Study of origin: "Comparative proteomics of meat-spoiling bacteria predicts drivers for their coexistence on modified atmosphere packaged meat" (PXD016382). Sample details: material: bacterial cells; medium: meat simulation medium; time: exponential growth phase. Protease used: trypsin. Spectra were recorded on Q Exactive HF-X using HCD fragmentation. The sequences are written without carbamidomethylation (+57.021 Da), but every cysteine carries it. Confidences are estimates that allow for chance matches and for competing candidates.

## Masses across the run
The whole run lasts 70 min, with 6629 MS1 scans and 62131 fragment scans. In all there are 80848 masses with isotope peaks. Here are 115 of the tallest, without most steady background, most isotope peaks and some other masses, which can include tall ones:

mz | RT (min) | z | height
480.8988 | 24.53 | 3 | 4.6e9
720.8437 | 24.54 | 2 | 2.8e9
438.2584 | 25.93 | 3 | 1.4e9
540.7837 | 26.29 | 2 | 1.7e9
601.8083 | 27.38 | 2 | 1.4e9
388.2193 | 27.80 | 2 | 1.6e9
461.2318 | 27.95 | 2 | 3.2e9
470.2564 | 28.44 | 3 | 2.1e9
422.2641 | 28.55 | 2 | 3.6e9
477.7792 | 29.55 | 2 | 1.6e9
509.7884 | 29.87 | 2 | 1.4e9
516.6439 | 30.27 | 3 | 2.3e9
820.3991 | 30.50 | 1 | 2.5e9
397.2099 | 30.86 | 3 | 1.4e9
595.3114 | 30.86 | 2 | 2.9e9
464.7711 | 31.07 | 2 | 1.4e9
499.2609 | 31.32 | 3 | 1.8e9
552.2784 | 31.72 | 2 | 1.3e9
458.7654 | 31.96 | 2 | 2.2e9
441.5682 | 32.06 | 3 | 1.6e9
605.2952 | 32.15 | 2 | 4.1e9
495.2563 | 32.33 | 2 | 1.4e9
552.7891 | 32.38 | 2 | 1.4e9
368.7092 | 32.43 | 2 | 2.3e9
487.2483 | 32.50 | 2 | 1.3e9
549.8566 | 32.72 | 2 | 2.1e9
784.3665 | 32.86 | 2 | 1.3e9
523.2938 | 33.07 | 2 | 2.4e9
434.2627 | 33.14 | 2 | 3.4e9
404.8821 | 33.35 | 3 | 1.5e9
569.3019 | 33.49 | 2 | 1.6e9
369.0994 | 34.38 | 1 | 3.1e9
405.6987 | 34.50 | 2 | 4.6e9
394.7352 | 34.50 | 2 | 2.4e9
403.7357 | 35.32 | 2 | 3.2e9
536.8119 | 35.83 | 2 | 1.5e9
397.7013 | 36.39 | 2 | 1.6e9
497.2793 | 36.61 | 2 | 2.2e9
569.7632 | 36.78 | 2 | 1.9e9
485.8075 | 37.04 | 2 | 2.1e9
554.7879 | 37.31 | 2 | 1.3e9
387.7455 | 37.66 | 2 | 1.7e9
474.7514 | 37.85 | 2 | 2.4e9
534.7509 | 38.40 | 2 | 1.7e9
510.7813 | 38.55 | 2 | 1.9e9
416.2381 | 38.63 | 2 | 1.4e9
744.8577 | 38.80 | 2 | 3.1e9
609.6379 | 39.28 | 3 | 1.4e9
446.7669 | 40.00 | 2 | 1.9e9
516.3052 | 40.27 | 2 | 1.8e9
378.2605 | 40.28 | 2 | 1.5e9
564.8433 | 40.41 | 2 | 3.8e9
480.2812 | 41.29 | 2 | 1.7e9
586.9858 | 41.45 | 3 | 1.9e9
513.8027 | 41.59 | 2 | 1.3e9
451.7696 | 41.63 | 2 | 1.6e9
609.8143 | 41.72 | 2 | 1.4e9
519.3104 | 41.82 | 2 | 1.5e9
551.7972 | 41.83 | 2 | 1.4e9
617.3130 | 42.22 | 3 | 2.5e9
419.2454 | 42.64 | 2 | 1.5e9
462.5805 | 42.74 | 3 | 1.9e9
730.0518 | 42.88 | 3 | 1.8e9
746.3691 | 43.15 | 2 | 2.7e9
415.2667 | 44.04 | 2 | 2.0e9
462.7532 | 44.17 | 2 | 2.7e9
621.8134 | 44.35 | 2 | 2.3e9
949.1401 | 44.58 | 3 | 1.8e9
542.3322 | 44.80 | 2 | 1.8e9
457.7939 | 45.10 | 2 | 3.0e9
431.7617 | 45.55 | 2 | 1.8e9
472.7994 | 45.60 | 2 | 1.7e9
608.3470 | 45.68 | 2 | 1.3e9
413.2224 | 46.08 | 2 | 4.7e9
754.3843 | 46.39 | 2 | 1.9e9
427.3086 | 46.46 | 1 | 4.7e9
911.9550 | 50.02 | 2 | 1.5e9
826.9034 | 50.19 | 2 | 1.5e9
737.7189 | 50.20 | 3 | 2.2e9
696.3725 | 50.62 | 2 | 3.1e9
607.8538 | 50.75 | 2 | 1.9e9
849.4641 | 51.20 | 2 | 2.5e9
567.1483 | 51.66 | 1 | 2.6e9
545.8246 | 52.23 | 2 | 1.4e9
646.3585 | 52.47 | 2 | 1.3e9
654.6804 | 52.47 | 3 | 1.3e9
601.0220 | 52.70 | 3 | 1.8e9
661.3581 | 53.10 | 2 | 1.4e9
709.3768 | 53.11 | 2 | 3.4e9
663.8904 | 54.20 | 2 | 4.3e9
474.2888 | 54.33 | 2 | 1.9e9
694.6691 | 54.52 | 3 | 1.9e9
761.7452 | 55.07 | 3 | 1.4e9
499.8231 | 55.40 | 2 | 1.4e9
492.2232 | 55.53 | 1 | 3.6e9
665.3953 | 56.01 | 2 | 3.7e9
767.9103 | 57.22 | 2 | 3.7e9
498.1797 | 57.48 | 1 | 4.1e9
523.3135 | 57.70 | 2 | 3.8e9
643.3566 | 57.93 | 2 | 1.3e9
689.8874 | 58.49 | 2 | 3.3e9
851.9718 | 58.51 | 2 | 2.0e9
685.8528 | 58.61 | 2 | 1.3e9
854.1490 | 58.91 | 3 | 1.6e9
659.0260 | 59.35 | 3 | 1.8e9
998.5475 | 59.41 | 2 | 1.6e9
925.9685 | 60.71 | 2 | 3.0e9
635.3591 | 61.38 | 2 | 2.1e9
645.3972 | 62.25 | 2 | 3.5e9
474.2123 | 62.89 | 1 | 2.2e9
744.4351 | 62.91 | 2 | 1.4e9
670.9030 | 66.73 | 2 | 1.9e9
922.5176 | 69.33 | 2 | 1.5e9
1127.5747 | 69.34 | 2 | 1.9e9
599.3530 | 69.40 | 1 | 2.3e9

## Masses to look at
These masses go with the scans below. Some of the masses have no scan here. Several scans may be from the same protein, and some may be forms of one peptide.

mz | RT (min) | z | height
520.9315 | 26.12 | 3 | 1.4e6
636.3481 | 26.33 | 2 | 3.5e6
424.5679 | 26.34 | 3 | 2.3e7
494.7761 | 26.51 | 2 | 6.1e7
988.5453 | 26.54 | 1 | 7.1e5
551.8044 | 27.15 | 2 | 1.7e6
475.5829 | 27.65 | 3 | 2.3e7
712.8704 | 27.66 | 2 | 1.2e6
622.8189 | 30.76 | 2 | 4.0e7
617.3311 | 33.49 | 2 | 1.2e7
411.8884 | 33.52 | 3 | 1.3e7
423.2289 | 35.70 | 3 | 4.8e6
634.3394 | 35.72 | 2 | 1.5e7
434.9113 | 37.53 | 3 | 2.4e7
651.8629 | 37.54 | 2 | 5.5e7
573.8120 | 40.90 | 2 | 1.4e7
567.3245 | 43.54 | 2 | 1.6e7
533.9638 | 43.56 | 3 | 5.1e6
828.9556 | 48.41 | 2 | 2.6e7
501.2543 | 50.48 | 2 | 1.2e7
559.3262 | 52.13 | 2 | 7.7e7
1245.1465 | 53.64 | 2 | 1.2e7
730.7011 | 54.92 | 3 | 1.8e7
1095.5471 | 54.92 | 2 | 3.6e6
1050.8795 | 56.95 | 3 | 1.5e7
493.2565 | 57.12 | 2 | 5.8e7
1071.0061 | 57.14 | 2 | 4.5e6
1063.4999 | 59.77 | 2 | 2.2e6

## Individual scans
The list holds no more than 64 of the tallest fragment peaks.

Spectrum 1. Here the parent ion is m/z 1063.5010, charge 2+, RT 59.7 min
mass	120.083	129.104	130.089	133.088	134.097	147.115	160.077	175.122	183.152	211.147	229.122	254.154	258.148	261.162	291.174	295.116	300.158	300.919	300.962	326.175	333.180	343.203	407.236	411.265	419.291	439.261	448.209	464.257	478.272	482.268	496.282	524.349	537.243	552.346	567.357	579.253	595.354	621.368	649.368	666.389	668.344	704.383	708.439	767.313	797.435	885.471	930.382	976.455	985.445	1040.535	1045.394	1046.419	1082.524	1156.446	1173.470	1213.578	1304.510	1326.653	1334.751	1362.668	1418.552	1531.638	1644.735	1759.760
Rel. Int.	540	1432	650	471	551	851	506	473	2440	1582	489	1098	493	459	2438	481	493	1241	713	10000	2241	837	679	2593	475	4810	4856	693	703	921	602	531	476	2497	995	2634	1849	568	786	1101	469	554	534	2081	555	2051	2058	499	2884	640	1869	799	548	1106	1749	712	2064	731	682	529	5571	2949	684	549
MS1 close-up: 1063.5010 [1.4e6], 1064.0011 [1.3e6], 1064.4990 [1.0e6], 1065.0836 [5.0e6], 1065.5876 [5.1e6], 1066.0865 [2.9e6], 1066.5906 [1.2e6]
Peptide: GVPLDIINMQDYGMMN[Deamidated]GEK - confident, 99%
Peak identities: 129.104 a2, 130.089 y1-NH3, 147.115 y1, 183.152 internal PL-CO, 211.147 internal PL, 229.122 internal LD, 254.154 b3, 258.148 y2-H2O, 326.175 internal PLD, 333.180 y3, 439.261 internal PLDI, 448.209 y4, 464.257 b5-H2O, 482.268 b5, 552.346 internal PLDII, 567.357 a6, 579.253 y5, 595.354 b6, 666.389 internal PLDIIN, 708.439 b7, 767.313 y7, 930.382 y8, 976.455 y17-H2O^2, 985.445 y17^2, 1045.394 y9, 1156.446 y10-NH3, 1173.470 y10, 1304.510 y11, 1418.552 y12, 1531.638 y13, 1644.735 y14, 1759.760 y15

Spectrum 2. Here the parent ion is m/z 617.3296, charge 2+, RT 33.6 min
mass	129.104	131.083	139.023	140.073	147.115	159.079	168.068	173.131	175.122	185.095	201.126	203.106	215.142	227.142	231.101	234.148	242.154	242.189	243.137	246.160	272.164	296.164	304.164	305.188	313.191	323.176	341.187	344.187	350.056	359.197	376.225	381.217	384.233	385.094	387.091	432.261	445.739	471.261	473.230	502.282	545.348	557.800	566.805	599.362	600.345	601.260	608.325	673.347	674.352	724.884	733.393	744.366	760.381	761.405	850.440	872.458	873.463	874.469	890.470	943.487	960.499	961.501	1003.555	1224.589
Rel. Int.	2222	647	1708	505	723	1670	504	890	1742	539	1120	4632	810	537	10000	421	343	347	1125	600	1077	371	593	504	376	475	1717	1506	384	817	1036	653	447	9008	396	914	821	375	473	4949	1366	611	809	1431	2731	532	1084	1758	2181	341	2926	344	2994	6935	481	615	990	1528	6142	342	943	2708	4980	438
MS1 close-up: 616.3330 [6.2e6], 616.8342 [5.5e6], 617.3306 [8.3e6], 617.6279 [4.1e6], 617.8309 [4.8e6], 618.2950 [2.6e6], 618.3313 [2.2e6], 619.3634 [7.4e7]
Peptide: TEIESELKER - confident, 99%
Peak identities: 175.122 y1, 203.106 a2, 215.142 internal EI-CO, 231.101 b2, 242.189 internal LK, 243.137 internal EI, 304.164 y2, 344.187 b3, 381.217 y6^2, 432.261 y3, 445.739 y7^2, 473.230 b4, 502.282 y8^2, 545.348 y4, 557.800 y9-H2O^2, 566.805 y9^2, 608.325 p-H2O^2, 872.458 y7-H2O, 890.470 y7, 1003.555 y8

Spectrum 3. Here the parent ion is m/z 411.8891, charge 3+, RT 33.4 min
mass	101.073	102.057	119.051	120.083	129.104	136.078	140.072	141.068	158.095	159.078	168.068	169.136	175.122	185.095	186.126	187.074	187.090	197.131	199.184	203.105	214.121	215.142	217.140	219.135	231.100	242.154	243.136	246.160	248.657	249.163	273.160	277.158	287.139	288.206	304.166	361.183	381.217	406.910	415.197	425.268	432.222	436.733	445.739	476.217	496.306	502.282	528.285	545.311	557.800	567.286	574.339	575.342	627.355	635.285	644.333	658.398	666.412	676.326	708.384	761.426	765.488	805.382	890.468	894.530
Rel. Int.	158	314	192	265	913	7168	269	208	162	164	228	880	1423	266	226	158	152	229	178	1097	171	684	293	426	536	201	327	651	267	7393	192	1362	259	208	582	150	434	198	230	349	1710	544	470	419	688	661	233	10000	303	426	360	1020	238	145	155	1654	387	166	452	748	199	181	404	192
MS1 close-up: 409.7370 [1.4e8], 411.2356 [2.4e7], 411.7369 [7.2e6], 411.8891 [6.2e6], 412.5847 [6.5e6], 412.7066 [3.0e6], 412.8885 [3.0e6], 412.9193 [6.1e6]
Same neutral mass as scan 2, in a different charge state and at about the same time. The peaks in common include that scan's b2, y1, y2, y6^2, y7, y7^2 and y8^2.
Peptide: TEIESELKER - fairly confident, 90%
Peak identities: 102.057 Imm-E, 158.095 y1-NH3, 175.122 y1, 203.105 a2, 231.100 b2, 287.139 y2-NH3, 304.166 y2, 381.217 y6^2, 436.733 y7-H2O^2, 445.739 y7^2, 502.282 y8^2, 557.800 y9-H2O^2, 761.426 y6, 890.468 y7
Likely co-fragmented peptide: KNVEVGIAHIR [z=3] - 288.206 y2, 425.268 y3, 496.306 y4, 627.355 b6, 666.412 y6, 765.488 y7, 894.530 y8

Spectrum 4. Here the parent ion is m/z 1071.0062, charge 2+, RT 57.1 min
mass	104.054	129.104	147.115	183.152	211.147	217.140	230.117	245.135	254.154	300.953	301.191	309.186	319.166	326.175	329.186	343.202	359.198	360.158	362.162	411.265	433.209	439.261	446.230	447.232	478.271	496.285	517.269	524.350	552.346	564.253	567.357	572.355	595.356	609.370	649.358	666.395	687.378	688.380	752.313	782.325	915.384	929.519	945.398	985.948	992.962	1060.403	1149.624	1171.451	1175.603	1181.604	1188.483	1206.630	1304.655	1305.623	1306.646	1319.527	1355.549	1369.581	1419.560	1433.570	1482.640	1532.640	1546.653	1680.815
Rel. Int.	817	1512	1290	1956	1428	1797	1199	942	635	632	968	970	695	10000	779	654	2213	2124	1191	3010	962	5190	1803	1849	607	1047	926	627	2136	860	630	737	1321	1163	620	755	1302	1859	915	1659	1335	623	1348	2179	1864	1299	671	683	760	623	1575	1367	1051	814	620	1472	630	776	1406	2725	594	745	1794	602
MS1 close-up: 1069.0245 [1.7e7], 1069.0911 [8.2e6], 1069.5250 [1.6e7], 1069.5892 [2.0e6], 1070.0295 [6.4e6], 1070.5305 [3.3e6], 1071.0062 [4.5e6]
Peptide: GIPLDIINM[Oxidation]QDYGMMNGDK - leaning, 75%; or GVPLDIINMQDYGMM[Oxidation]NGEK - doubtful, 5%; or GIPLDVINMQDYGM[Oxidation]MNGEK - doubtful, 5%; or GVPLDIINMQDYGM[Oxidation]MNGEK - doubtful, 5%
Peak identities (first sequence): 104.054 Imm-M, 129.104 y1-H2O, 147.115 y1, 319.166 y3, 433.209 y4, 478.271 b5-H2O, 496.285 b5, 564.253 y5, 609.370 b6, 752.313 y7, 915.384 y8, 985.948 y17^2, 1355.549 y12-CH4SO, 1419.560 y12, 1532.640 y13

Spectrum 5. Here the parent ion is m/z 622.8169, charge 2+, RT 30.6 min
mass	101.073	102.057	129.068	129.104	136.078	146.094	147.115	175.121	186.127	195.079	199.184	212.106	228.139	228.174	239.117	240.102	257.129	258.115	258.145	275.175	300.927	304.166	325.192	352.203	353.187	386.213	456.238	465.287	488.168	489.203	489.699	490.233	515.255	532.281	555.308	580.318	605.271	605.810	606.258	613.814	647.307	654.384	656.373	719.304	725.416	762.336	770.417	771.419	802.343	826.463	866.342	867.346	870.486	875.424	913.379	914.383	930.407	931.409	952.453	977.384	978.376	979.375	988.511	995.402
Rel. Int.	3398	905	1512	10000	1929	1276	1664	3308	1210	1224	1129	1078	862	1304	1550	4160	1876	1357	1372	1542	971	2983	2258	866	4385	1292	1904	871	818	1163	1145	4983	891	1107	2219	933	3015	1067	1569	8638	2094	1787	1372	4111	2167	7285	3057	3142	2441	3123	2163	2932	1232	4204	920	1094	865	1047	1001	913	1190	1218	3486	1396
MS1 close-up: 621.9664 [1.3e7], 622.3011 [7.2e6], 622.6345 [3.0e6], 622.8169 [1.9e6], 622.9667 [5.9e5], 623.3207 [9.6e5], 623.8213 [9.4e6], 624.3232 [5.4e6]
Peptide: QQLIDDQEQK - confident, 99%
Peak identities: 101.073 a1, 102.057 Imm-E, 129.104 y1-H2O, 147.115 y1, 239.117 b2-H2O, 240.102 b2-NH3, 257.129 b2, 258.145 y2-NH3, 275.175 y2, 352.203 b3-H2O, 353.187 b3-NH3, 386.213 y3-H2O, 465.287 b4-H2O, 488.168 internal DDQE, 515.255 y4-NH3, 532.281 y4, 580.318 b5-H2O, 613.814 p-H2O^2, 647.307 y5, 762.336 y6, 875.424 y7, 952.453 b8-H2O, 988.511 y8
Likely co-fragmented peptide: VKEEGLNVQM[Oxidation]NDGEER [z=3] - 175.121 y1, 228.174 b2, 304.166 y2, 490.233 y4, 656.373 b6, 719.304 y6, 770.417 b7, 866.342 y7

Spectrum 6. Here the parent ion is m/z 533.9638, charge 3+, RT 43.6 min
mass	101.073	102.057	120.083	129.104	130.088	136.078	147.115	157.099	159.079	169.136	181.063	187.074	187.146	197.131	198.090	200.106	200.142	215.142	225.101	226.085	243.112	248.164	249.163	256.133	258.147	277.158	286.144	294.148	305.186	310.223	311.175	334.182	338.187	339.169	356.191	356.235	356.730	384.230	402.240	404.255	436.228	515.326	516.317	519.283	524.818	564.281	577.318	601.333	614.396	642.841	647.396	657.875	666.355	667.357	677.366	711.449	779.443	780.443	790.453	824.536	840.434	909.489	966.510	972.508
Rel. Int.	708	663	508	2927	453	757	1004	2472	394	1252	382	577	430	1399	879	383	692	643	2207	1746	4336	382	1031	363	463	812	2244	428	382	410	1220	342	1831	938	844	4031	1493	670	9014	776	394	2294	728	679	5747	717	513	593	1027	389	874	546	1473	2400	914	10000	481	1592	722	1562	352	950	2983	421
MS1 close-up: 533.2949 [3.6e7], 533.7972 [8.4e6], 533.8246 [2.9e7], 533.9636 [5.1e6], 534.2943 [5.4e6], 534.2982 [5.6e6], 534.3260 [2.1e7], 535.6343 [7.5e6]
Peptide: no confident match

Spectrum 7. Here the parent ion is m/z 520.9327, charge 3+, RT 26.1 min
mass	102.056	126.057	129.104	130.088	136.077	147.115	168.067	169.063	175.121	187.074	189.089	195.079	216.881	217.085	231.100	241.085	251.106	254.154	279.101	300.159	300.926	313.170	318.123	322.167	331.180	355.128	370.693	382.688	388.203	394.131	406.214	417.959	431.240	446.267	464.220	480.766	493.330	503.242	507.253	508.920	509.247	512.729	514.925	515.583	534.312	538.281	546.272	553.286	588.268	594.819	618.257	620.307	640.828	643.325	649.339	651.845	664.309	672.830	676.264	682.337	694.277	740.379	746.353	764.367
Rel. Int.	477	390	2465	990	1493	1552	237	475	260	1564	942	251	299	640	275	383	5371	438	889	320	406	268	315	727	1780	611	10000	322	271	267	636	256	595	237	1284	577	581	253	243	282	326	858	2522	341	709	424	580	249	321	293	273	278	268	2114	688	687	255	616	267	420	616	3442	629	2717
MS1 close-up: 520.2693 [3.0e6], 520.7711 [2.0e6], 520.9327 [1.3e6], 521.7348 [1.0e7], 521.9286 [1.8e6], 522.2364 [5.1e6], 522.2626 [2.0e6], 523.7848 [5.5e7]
Peptide: EENLDRKDDGLEK - fairly confident, 90%
Peak identities: 102.056 a1, 129.104 y1-H2O, 130.088 y1-NH3, 147.115 y1, 231.100 a2, 241.085 b2-H2O, 355.128 b3-H2O, 446.267 y4, 480.766 y8^2, 514.925 p-H2O^3, 538.281 y9^2, 594.819 y10^2, 651.845 y11^2

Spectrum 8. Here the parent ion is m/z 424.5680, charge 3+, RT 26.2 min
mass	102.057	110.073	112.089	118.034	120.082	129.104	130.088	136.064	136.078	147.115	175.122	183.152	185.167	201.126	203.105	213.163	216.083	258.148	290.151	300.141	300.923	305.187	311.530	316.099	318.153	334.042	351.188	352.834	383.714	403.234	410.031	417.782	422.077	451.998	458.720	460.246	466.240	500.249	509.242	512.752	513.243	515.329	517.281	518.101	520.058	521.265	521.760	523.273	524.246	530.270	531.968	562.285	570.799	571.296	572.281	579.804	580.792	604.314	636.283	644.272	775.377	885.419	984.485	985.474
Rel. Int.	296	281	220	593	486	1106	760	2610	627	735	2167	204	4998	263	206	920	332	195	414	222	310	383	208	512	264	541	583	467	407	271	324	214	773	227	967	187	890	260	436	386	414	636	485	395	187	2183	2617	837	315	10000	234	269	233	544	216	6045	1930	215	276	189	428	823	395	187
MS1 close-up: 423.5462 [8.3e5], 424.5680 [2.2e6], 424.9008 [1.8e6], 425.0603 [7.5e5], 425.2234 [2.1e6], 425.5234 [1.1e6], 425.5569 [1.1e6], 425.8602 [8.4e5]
Peptide: LVQREENLDR - confident, 99%
Peak identities: 102.057 Imm-E, 112.089 Imm-R-NH3, 175.122 y1, 185.167 a2, 213.163 b2, 290.151 y2, 403.234 y3, 466.240 y7^2, 500.249 y4-NH3, 517.281 y4, 521.265 y8-H2O^2, 521.760 y8-NH3^2, 530.270 y8^2, 570.799 y9-H2O^2, 571.296 y9-NH3^2, 579.804 y9^2, 775.377 y6

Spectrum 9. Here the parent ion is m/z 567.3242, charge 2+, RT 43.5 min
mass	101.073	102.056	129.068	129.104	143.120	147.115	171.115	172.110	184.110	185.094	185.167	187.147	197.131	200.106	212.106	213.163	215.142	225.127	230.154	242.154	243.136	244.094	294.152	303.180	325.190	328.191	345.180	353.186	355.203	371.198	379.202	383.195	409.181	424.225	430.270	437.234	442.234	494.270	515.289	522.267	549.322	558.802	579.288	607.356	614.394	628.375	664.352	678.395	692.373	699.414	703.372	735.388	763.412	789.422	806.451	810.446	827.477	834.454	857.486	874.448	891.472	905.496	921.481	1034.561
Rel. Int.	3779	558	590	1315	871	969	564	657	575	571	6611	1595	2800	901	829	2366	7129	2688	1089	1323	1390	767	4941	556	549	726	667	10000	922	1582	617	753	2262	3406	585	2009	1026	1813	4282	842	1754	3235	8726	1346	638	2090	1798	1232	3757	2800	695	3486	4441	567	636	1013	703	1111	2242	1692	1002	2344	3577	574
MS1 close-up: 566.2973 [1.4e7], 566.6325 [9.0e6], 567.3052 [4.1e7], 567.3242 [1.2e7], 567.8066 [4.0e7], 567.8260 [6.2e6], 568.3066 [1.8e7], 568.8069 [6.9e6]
Peptide: VLDQALSLM[Oxidation]K - confident, 99%
Peak identities: 101.073 Imm-Q, 129.104 y1-H2O, 147.115 y1, 185.167 a2, 213.163 b2, 230.154 y2-CH4SO, 294.152 y2, 328.191 b3, 430.270 y4-CH4SO, 494.270 y4, 607.356 y5, 614.394 y6-CH4SO, 678.395 y6, 789.422 y7-NH3, 806.451 y7, 857.486 y8-CH4SO, 921.481 y8, 1034.561 y9
Likely co-fragmented peptide: ELQALGLDM[Oxidation]K [z=2] - 243.136 b2, 371.198 b3, 409.181 y3, 442.234 b4, 522.267 y4, 579.288 y5, 692.373 y6, 763.412 y7, 891.472 y8

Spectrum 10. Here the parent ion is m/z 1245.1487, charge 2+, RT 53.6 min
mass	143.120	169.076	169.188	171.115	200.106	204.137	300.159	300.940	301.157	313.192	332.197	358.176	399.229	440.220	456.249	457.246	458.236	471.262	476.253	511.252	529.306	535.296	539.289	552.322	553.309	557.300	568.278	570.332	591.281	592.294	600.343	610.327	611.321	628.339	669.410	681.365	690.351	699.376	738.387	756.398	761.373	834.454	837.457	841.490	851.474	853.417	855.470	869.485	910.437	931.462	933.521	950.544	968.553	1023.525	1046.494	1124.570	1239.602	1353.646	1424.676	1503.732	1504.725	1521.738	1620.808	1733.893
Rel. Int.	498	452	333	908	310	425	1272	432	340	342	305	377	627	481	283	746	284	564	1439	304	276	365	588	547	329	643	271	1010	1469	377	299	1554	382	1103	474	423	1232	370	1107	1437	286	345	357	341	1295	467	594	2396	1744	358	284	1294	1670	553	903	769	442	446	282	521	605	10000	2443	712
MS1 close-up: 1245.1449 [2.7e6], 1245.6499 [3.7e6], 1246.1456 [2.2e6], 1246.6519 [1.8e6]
Peptide: GLEVGTAQIVPANDTLGYVDGSQGK - confident, 99%
Peak identities: 143.120 a2, 171.115 b2, 200.106 internal AQ, 204.137 y2, 300.159 b3, 301.157 internal TAQ, 313.192 internal AQI, 332.197 y3, 358.176 internal GTAQ, 399.229 b4, 456.249 b5, 476.253 y5, 529.306 a6, 539.289 b6-H2O, 557.300 b6, 591.281 y6, 600.343 a7, 610.327 b7-H2O, 628.339 b7, 690.351 y7, 738.387 b8-H2O, 756.398 b8, 761.373 y15^2, 841.490 a9, 851.474 b9-H2O, 853.417 y8, 869.485 b9, 910.437 y9, 950.544 b10-H2O, 968.553 b10, 1023.525 y10, 1124.570 y11, 1239.602 y12, 1353.646 y13, 1424.676 y14, 1503.732 y15-H2O, 1504.725 y15-H2O M+1, 1521.738 y15, 1620.808 y16, 1733.893 y17

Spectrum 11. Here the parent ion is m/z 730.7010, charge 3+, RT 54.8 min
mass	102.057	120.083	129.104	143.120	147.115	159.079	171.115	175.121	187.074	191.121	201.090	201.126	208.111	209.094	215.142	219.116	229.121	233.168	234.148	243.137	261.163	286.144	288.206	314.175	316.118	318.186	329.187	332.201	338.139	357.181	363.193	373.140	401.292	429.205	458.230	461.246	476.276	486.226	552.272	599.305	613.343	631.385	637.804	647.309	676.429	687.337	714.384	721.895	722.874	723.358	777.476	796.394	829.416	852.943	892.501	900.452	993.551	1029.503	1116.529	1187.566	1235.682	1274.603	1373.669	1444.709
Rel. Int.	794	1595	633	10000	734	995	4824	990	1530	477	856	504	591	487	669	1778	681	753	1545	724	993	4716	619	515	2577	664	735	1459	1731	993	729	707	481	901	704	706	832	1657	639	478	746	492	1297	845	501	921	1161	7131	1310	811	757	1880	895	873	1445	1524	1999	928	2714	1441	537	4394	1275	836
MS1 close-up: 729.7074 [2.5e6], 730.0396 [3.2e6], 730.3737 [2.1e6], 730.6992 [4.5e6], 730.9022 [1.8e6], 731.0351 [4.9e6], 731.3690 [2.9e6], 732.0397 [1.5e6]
Peptide: GLDAEIFAVSASEADTHLESK - confident, 99%
Peak identities: 102.057 Imm-E, 120.083 Imm-F, 129.104 y1-H2O, 143.120 a2, 147.115 y1, 159.079 internal SA, 171.115 b2, 187.074 internal DA, 191.121 internal FA-CO, 201.090 internal AE, 201.126 internal LD-CO, 215.142 internal EI-CO, 219.116 internal FA, 229.121 internal LD, 233.168 internal IF-CO, 234.148 y2, 243.137 internal EI, 261.163 internal IF, 286.144 b3, 314.175 internal AEI, 316.118 internal DAE, 318.186 internal FAV, 329.187 a4, 332.201 internal IFA, 357.181 b4, 363.193 y3, 429.205 internal LDAE, 458.230 a5, 461.246 internal AEIF, 476.276 y4, 486.226 b5, 599.305 b6, 613.343 y5, 637.804 y12^2, 687.337 y13^2, 714.384 y6, 796.394 y15^2, 829.416 y7, 852.943 y16^2, 900.452 y8, 1029.503 y9, 1116.529 y10, 1187.566 y11, 1274.603 y12, 1373.669 y13, 1444.709 y14

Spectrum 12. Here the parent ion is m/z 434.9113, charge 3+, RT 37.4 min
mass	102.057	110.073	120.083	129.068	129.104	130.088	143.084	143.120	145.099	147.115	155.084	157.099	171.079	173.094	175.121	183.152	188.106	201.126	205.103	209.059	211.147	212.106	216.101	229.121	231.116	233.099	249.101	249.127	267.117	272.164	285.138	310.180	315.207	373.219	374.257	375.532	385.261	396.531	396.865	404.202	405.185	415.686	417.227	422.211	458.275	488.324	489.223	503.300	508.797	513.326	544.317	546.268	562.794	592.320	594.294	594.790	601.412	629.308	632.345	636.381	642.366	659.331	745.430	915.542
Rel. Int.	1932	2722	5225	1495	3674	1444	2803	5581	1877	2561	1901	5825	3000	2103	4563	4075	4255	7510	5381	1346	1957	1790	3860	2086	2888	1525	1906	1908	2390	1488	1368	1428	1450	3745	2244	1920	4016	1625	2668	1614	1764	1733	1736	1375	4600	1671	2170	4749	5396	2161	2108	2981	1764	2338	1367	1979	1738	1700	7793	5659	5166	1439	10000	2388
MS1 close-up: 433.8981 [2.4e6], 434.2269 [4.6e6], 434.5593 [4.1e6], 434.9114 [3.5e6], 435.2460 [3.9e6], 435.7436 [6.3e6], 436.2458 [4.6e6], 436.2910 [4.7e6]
Peptide: NTATGILEEAKR - confident, 99%
Peak identities: 102.057 Imm-E, 175.121 y1, 188.106 a2, 216.101 b2, 272.164 internal TGI, 373.219 y6^2, 374.257 y3, 458.275 y8^2, 503.300 y4, 508.797 y9^2, 544.317 y10^2, 632.345 y5, 745.430 y6, 915.542 y8

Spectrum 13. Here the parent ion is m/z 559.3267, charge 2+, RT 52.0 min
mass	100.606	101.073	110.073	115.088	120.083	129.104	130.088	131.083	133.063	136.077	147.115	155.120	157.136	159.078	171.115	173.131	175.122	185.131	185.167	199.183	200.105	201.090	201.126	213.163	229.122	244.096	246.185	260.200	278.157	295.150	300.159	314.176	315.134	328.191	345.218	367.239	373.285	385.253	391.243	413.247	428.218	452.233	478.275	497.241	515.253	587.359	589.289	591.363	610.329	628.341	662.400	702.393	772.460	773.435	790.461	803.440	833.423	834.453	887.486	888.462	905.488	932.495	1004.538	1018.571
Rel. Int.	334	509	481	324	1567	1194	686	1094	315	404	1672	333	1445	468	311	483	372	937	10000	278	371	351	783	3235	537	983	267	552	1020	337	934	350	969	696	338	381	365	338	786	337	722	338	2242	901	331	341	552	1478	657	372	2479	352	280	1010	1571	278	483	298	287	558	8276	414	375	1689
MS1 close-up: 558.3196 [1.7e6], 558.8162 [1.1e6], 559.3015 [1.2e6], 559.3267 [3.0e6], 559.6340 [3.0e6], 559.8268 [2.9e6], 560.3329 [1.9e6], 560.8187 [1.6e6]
Compared with scan 9, this peptide measures about 16.00 Da lighter. The peaks in common include scan 9's b2, b3 and y1. Moved by the same mass: that scan's y2 to 278.157, y4 to 478.275, y5 to 591.363, y6 to 662.400, y7 to 790.461.
Peptide: VLDQALSLMK - confident, 99%
Peak identities: 101.073 Imm-Q, 129.104 y1-H2O, 130.088 y1-NH3, 147.115 y1, 157.136 internal AL-CO, 173.131 internal LS-CO, 185.131 internal AL, 185.167 a2, 200.105 internal QA, 201.126 internal LS, 213.163 b2, 229.122 internal LD, 244.096 internal DQ, 278.157 y2, 315.134 internal DQA, 328.191 b3, 385.253 internal ALSL, 391.243 y3, 428.218 internal LDQA, 478.275 y4, 591.363 y5, 662.400 y6, 773.435 y7-NH3, 790.461 y7, 887.486 y8-H2O, 888.462 y8-NH3, 905.488 y8, 1018.571 y9

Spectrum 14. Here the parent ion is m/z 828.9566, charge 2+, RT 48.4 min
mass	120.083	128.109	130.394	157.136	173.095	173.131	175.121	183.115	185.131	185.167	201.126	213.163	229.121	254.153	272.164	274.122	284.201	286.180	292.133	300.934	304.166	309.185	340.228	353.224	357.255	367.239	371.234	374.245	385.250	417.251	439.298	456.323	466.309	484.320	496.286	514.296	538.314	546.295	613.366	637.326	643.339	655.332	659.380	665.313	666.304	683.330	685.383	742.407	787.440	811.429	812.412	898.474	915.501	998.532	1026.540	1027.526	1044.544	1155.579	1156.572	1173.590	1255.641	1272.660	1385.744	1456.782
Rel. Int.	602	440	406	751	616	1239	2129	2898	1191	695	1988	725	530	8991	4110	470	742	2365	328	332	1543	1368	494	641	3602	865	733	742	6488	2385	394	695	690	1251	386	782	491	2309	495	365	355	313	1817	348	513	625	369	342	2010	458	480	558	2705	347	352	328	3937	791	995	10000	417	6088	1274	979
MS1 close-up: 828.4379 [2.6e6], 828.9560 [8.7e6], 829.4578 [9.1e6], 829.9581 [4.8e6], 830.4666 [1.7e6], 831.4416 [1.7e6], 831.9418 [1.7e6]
Peptide: VTALVEEQQLELER - confident, 99%
Peak identities: 157.136 internal AL-CO, 173.095 internal TA, 173.131 a2, 175.121 y1, 183.115 b2-H2O, 185.131 internal AL, 185.167 internal LV-CO, 201.126 b2, 213.163 internal LV, 229.121 internal VE, 254.153 b3-H2O, 272.164 b3, 284.201 internal ALV, 286.180 internal TAL, 304.166 y2, 357.255 a4, 367.239 b4-H2O, 385.250 b4, 417.251 y3, 456.323 a5, 466.309 b5-H2O, 484.320 b5, 546.295 y4, 613.366 b6, 659.380 y5, 742.407 b7, 787.440 y6, 898.474 y7-NH3, 915.501 y7, 998.532 b9, 1026.540 y8-H2O, 1027.526 y8-NH3, 1044.544 y8, 1155.579 y9-H2O, 1156.572 y9-NH3, 1173.590 y9, 1255.641 y10-NH3, 1272.660 y10, 1385.744 y11, 1456.782 y12

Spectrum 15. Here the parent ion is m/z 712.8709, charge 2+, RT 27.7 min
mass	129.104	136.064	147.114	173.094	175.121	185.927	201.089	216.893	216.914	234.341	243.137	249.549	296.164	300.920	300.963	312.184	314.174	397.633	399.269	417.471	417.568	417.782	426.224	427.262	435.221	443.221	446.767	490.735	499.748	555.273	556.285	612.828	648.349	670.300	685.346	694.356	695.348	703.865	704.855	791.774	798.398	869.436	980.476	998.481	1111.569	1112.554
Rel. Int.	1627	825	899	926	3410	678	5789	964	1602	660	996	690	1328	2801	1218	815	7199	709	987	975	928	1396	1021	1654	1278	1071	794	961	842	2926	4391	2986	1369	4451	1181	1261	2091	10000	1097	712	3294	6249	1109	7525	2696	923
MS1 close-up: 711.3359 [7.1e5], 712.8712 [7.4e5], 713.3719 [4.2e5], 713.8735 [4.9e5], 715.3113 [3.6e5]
Peptide: EALLEAKDENHR - confident, 99%
Peak identities: 173.094 a2, 175.121 y1, 201.089 b2, 243.137 internal LE, 296.164 b3-H2O, 312.184 y2, 314.174 b3, 426.224 y3, 427.262 b4, 435.221 y7^2, 490.735 y8-H2O^2, 499.748 y8^2, 555.273 y4, 556.285 y9^2, 612.828 y10^2, 648.349 y11^2, 670.300 y5, 703.865 p-H2O^2, 798.398 y6, 869.436 y7, 980.476 y8-H2O, 998.481 y8, 1111.569 y9

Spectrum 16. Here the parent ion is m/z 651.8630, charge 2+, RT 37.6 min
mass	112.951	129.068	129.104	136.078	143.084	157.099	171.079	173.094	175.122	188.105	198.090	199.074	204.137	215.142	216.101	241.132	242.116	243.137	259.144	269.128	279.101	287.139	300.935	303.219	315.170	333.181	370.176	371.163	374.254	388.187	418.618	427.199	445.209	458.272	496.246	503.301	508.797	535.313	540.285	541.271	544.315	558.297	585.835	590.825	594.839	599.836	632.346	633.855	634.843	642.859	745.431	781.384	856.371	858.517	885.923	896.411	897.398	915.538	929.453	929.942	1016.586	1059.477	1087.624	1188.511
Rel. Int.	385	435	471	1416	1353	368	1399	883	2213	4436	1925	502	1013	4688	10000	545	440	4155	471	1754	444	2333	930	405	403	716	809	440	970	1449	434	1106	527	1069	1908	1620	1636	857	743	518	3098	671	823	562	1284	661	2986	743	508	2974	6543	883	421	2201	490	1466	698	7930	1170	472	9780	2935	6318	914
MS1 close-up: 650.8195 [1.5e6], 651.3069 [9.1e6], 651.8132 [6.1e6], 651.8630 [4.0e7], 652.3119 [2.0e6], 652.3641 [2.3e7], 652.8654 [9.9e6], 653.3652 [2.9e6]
Same neutral mass as scan 12, in a different charge state and at about the same time. Recurring here: scan 12's y3, y4, y5, y6, y8, y8^2, y9^2 and y10^2.
Peptide: NTATGILEEAKR - confident, 99%
Peak identities: 173.094 internal TA, 175.122 y1, 188.105 a2, 198.090 b2-H2O, 199.074 b2-NH3, 216.101 b2, 259.144 a3, 269.128 b3-H2O, 287.139 b3, 303.219 y2, 370.176 b4-H2O, 371.163 b4-NH3, 374.254 y3, 388.187 b4, 427.199 b5-H2O, 445.209 b5, 458.272 y8^2, 503.301 y4, 508.797 y9^2, 535.313 y10-H2O^2, 540.285 b6-H2O, 541.271 b6-NH3, 544.315 y10^2, 558.297 b6, 585.835 y11-H2O^2, 594.839 y11^2, 632.346 y5, 642.859 p-H2O^2, 745.431 y6, 858.517 y7, 915.538 y8, 1016.586 y9, 1087.624 y10
Likely co-fragmented peptide: IEYDEGVYEGK [z=2] - 204.137 y2, 243.137 b2, 333.181 y3, 496.246 y4, 781.384 y7, 896.411 y8, 1059.477 y9

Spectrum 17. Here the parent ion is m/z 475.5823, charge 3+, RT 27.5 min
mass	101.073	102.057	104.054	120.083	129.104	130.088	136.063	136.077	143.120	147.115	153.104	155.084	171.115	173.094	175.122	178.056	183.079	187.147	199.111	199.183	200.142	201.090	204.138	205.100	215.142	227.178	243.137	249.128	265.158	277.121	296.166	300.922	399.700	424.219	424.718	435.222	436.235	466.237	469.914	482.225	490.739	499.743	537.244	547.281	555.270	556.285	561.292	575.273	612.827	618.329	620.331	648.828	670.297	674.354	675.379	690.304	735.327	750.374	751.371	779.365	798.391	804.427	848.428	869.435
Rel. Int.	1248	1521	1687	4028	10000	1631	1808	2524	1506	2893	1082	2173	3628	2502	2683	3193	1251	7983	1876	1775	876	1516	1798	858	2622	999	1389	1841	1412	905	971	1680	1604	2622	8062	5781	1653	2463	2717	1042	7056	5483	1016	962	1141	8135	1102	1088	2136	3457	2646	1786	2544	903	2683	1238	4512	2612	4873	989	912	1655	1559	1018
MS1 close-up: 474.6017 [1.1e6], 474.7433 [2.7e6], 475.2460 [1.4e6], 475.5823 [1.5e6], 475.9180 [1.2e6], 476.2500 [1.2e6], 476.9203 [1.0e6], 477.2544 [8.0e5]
Same neutral mass as scan 15, in a different charge state and at about the same time. Recurring here: scan 15's y4, y5, y6, y7, y7^2, y8^2, y9^2 and y10^2.
Peptide: EALLEAKDENHR - confident, 99%
Peak identities: 102.057 a1, 173.094 a2, 175.122 y1, 183.079 b2-H2O, 201.090 b2, 205.100 y3-NH3^2, 296.166 b3-H2O, 399.700 y6^2, 435.222 y7^2, 469.914 p-NH3^3, 490.739 y8-H2O^2, 499.743 y8^2, 547.281 y9-H2O^2, 555.270 y4, 556.285 y9^2, 612.827 y10^2, 670.297 y5, 798.391 y6, 869.435 y7

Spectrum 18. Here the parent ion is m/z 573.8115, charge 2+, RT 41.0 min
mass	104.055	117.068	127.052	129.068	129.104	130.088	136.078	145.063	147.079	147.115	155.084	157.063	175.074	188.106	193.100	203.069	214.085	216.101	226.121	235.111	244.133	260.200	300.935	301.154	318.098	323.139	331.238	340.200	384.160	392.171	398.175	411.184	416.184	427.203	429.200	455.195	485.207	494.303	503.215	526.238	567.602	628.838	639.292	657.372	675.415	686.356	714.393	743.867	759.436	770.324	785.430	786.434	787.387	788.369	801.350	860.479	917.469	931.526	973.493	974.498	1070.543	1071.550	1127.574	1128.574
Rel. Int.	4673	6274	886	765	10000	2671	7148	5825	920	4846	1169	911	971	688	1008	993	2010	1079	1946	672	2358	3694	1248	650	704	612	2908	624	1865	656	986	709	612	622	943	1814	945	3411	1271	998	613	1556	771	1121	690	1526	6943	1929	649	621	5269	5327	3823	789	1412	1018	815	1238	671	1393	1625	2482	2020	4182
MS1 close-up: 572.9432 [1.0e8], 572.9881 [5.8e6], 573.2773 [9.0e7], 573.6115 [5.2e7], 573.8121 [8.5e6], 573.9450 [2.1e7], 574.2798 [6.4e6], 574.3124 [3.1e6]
Relative to scan 16, the neutral mass is about 156.10 Da lighter. The peaks in common include that scan's b2. Moved by the same mass: scan 16's y2 to 147.115 (y1 here), y8 to 759.436 (y7 here), y9 to 860.479 (y8 here), y10 to 931.526 (y9 here).
Peptide: NTATGILEEAK - fairly confident, 90%
Peak identities: 129.104 y1-H2O, 130.088 y1-NH3, 147.115 y1, 188.106 a2, 216.101 b2, 427.203 b5-H2O, 759.436 y7, 860.479 y8, 931.526 y9
Likely co-fragmented peptide: GSSDDKGPGMAGYYALK [z=3] - 145.063 b2, 260.200 y2, 331.238 y3, 494.303 y4, 657.372 y5, 714.393 y6, 785.430 y7, 801.350 b9, 973.493 y9, 1070.543 y10, 1127.574 y11

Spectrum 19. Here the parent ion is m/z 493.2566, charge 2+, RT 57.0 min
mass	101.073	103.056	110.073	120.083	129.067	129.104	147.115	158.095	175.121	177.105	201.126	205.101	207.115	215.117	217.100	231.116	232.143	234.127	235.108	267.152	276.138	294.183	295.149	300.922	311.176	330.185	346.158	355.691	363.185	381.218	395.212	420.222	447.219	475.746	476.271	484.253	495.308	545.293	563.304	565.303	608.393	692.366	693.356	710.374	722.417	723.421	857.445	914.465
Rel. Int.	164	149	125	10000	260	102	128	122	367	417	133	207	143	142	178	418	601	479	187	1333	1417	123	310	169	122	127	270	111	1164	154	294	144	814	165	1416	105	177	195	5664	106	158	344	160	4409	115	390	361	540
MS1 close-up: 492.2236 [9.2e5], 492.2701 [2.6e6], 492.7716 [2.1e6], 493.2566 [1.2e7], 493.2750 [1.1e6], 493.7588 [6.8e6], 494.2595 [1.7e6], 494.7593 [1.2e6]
Peptide: AGFFSLMGR - confident, 99%
Peak identities: 101.073 a2, 120.083 Imm-F, 129.067 b2, 158.095 y1-NH3, 175.121 y1, 177.105 internal GF-CO, 201.126 internal SL, 205.101 internal GF, 207.115 internal FS-CO, 215.117 y2-NH3, 217.100 internal FS-H2O, 232.143 y2, 235.108 internal FS, 267.152 internal FF-CO, 276.138 b3, 295.149 internal FF, 346.158 y3-NH3, 355.691 y6^2, 363.185 y3, 420.222 y7-H2O^2, 476.271 y4, 484.253 p-H2O^2, 545.293 y5-H2O, 563.304 y5, 692.366 y6-H2O, 710.374 y6, 857.445 y7, 914.465 y8

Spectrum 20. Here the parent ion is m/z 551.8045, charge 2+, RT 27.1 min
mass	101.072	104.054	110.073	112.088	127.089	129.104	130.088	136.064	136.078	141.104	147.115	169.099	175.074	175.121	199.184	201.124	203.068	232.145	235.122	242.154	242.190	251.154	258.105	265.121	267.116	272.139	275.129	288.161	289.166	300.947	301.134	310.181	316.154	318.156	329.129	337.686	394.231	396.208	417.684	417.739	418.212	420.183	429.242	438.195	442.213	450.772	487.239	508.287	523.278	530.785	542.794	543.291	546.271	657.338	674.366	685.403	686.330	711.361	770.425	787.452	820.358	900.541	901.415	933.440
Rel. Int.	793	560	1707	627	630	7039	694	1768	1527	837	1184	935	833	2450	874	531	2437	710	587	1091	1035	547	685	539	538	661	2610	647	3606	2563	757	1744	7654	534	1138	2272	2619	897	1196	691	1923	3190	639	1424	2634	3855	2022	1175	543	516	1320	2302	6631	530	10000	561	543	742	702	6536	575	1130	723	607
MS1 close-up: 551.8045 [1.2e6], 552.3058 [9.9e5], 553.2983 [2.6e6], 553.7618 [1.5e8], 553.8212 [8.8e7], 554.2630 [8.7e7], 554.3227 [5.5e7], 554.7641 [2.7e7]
Peptide: SDILKQENR - confident, 99%
Peak identities: 101.072 Imm-Q, 112.088 Imm-R-NH3, 175.074 a2, 175.121 y1, 203.068 b2, 242.190 internal LK, 265.121 y4-NH3^2, 272.139 y2-NH3, 288.161 a3, 289.166 y2, 316.154 b3, 337.686 y5^2, 394.231 y6^2, 418.212 y3, 429.242 b4, 450.772 y7^2, 508.287 y8^2, 542.794 p-H2O^2, 543.291 p-NH3^2, 546.271 y4, 657.338 y5-NH3, 674.366 y5, 685.403 b6, 770.425 y6-NH3, 787.452 y6, 900.541 y7

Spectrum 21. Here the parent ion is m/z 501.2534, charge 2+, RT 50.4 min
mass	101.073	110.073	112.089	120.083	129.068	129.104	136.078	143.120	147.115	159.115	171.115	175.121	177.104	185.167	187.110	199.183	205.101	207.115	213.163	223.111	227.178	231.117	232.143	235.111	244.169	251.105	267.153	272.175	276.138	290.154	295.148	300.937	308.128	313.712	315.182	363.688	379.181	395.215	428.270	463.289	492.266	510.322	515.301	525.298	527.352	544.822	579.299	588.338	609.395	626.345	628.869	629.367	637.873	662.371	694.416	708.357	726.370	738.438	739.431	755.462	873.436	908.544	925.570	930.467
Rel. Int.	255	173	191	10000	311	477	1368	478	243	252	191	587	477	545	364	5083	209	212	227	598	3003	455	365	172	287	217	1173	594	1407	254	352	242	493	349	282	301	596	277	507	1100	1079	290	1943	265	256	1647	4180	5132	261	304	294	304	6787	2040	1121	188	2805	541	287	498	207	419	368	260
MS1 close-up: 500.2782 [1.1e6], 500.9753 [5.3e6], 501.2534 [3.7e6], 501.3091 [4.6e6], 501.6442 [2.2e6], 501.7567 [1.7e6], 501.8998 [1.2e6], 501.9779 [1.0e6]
Against scan 19, the neutral mass is about 15.99 Da heavier. Recurring here: scan 19's b2, b3, y1 and y2. Shifted by that mass, divided by the ion's charge: that scan's y3 to 379.181, y4 to 492.266, y5 to 579.299, y6 to 726.370, y6^2 to 363.688.
Peptide: AGFFSLM[Oxidation]GR - confident, 99%
Peak identities: 101.073 a2, 112.089 Imm-R-NH3, 120.083 Imm-F, 129.068 b2, 175.121 y1, 232.143 y2, 276.138 b3, 290.154 y5^2, 315.182 y3-CH4SO, 363.688 y6^2, 379.181 y3, 428.270 y4-CH4SO, 492.266 y4, 515.301 y5-CH4SO, 579.299 y5, 662.371 y6-CH4SO, 708.357 y6-H2O, 726.370 y6, 873.436 y7, 930.467 y8

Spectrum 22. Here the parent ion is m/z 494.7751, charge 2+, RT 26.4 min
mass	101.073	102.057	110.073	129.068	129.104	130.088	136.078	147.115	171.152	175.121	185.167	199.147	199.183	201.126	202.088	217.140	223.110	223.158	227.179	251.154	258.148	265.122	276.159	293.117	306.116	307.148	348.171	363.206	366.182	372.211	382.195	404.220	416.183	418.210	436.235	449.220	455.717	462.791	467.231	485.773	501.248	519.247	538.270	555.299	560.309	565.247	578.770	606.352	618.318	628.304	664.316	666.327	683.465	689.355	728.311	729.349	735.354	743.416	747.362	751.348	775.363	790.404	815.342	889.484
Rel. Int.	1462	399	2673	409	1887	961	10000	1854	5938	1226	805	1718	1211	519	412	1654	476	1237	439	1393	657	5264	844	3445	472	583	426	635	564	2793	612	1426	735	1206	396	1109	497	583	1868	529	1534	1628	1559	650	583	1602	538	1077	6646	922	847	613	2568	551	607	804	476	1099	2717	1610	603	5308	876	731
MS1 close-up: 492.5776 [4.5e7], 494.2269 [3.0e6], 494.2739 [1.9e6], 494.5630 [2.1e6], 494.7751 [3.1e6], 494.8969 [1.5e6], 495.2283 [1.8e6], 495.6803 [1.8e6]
Peptide: VVTENAVEK - confident, 99%
Peak identities: 102.057 Imm-E, 129.104 y1-H2O, 130.088 y1-NH3, 147.115 y1, 171.152 a2, 199.147 b2, 258.148 y2-H2O, 276.159 y2, 436.235 y8-H2O^2, 485.773 p-H2O^2, 560.309 y5, 689.355 y6, 790.404 y7
Likely co-fragmented peptide: HIDTAQSYM[Oxidation]NER [z=3] - 175.121 y1, 251.154 b2, 366.182 b3, 418.210 y3, 467.231 b4, 538.270 b5, 565.247 y4, 666.327 b6, 728.311 y5, 815.342 y6

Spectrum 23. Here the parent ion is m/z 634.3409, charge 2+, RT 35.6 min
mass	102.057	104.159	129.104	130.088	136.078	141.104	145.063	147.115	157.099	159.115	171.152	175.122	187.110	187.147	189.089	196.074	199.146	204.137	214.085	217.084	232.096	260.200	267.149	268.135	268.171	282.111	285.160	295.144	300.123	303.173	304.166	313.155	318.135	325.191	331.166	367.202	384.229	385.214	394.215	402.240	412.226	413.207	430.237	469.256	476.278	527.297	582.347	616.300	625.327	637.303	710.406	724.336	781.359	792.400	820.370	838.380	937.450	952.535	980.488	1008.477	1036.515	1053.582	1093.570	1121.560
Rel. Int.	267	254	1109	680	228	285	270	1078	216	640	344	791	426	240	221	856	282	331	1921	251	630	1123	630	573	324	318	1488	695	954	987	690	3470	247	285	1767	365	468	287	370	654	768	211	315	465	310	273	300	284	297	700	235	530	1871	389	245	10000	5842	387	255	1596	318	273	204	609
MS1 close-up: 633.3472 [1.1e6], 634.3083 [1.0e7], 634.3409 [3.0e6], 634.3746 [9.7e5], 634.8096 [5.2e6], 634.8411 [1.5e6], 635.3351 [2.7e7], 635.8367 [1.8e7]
Peptide: YRTEIESELK - fairly confident, 90%
Peak identities: 102.057 Imm-E, 129.104 y1-H2O, 130.088 y1-NH3, 136.078 Imm-Y, 147.115 y1, 260.200 y2, 476.278 y4, 625.327 p-H2O^2, 792.400 b6, 980.488 a8, 1008.477 b8, 1093.570 a9, 1121.560 b9
Likely co-fragmented peptide: GSSVVGGSGFEER [z=2] - 145.063 b2, 175.122 y1, 232.096 b3, 304.166 y2, 331.166 b4, 430.237 b5, 637.303 y5, 724.336 y6, 781.359 y7, 838.380 y8, 937.450 y9, 1036.515 y10

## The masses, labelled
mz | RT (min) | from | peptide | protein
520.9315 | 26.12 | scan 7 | EENLDRKDDGLEK | rny
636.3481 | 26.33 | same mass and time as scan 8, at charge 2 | LVQREENLDR | rny
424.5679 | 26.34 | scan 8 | LVQREENLDR | rny
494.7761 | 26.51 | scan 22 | VVTENAVEK | serine-type D-Ala-D-Ala carboxypeptidase (A0AAW9K5Y1)
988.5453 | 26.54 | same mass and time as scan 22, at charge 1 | VVTENAVEK | serine-type D-Ala-D-Ala carboxypeptidase (A0AAW9K5Y1)
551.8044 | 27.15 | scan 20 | SDILKQENR | rny
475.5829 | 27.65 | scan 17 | EALLEAKDENHR | rny
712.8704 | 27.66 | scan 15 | EALLEAKDENHR | rny
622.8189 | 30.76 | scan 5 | QQLIDDQEQK | rny
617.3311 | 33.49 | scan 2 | TEIESELKER | rny
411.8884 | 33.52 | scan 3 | TEIESELKER | rny
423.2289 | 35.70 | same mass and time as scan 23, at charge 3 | YRTEIESELK | rny
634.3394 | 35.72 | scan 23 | YRTEIESELK | rny
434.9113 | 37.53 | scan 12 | NTATGILEEAKR | rny
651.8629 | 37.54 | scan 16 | NTATGILEEAKR | rny
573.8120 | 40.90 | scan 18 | NTATGILEEAK | rny
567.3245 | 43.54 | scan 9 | VLDQALSLM[Oxidation]K | PTS sugar transporter subunit IIB (A0AAW9JYT5)
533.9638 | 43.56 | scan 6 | not assigned | -
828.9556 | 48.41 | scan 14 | VTALVEEQQLELER | rny
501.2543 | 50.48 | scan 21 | AGFFSLM[Oxidation]GR | serine-type D-Ala-D-Ala carboxypeptidase (A0AAW9K5Y1)
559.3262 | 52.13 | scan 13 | VLDQALSLMK | PTS sugar transporter subunit IIB (A0AAW9JYT5)
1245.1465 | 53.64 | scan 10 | GLEVGTAQIVPANDTLGYVDGSQGK | serine-type D-Ala-D-Ala carboxypeptidase (A0AAW9K5Y1)
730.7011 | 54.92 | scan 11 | GLDAEIFAVSASEADTHLESK | PTS sugar transporter subunit IIB (A0AAW9JYT5)
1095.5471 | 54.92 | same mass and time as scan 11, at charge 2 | GLDAEIFAVSASEADTHLESK | PTS sugar transporter subunit IIB (A0AAW9JYT5)
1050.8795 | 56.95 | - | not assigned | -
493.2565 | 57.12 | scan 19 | AGFFSLMGR | serine-type D-Ala-D-Ala carboxypeptidase (A0AAW9K5Y1)
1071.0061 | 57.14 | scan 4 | GIPLDIINM[Oxidation]QDYGMMNGDK (uncertain) | PTS sugar transporter subunit IIB (A0AAW9K8Q3), if the peptide is right
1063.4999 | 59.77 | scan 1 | GVPLDIINMQDYGMMN[Deamidated]GEK | PTS sugar transporter subunit IIB (A0AAW9JYT5)

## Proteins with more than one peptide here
- Scans 1, 9, 11 and 13: 3 peptides of PTS sugar transporter subunit IIB (RAK27_08300, A0AAW9JYT5). These scans cover residues 31-51 and 77-105 of its 105 residues.
- Scans 2, 3, 5, 7, 8, 12, 14, 15, 16, 17, 18, 20 and 23: 10 peptides of Ribonuclease Y (rny, A0AAW9JNU4). These scans cover residues 36-47, 55-78, 80-105 and 121-144 of its 518 residues.
- Scans 10, 19, 21 and 22: 3 peptides of serine-type D-Ala-D-Ala carboxypeptidase (RAK27_15080, A0AAW9K5Y1). These scans cover residues 384-408 and 412-429 of its 439 residues.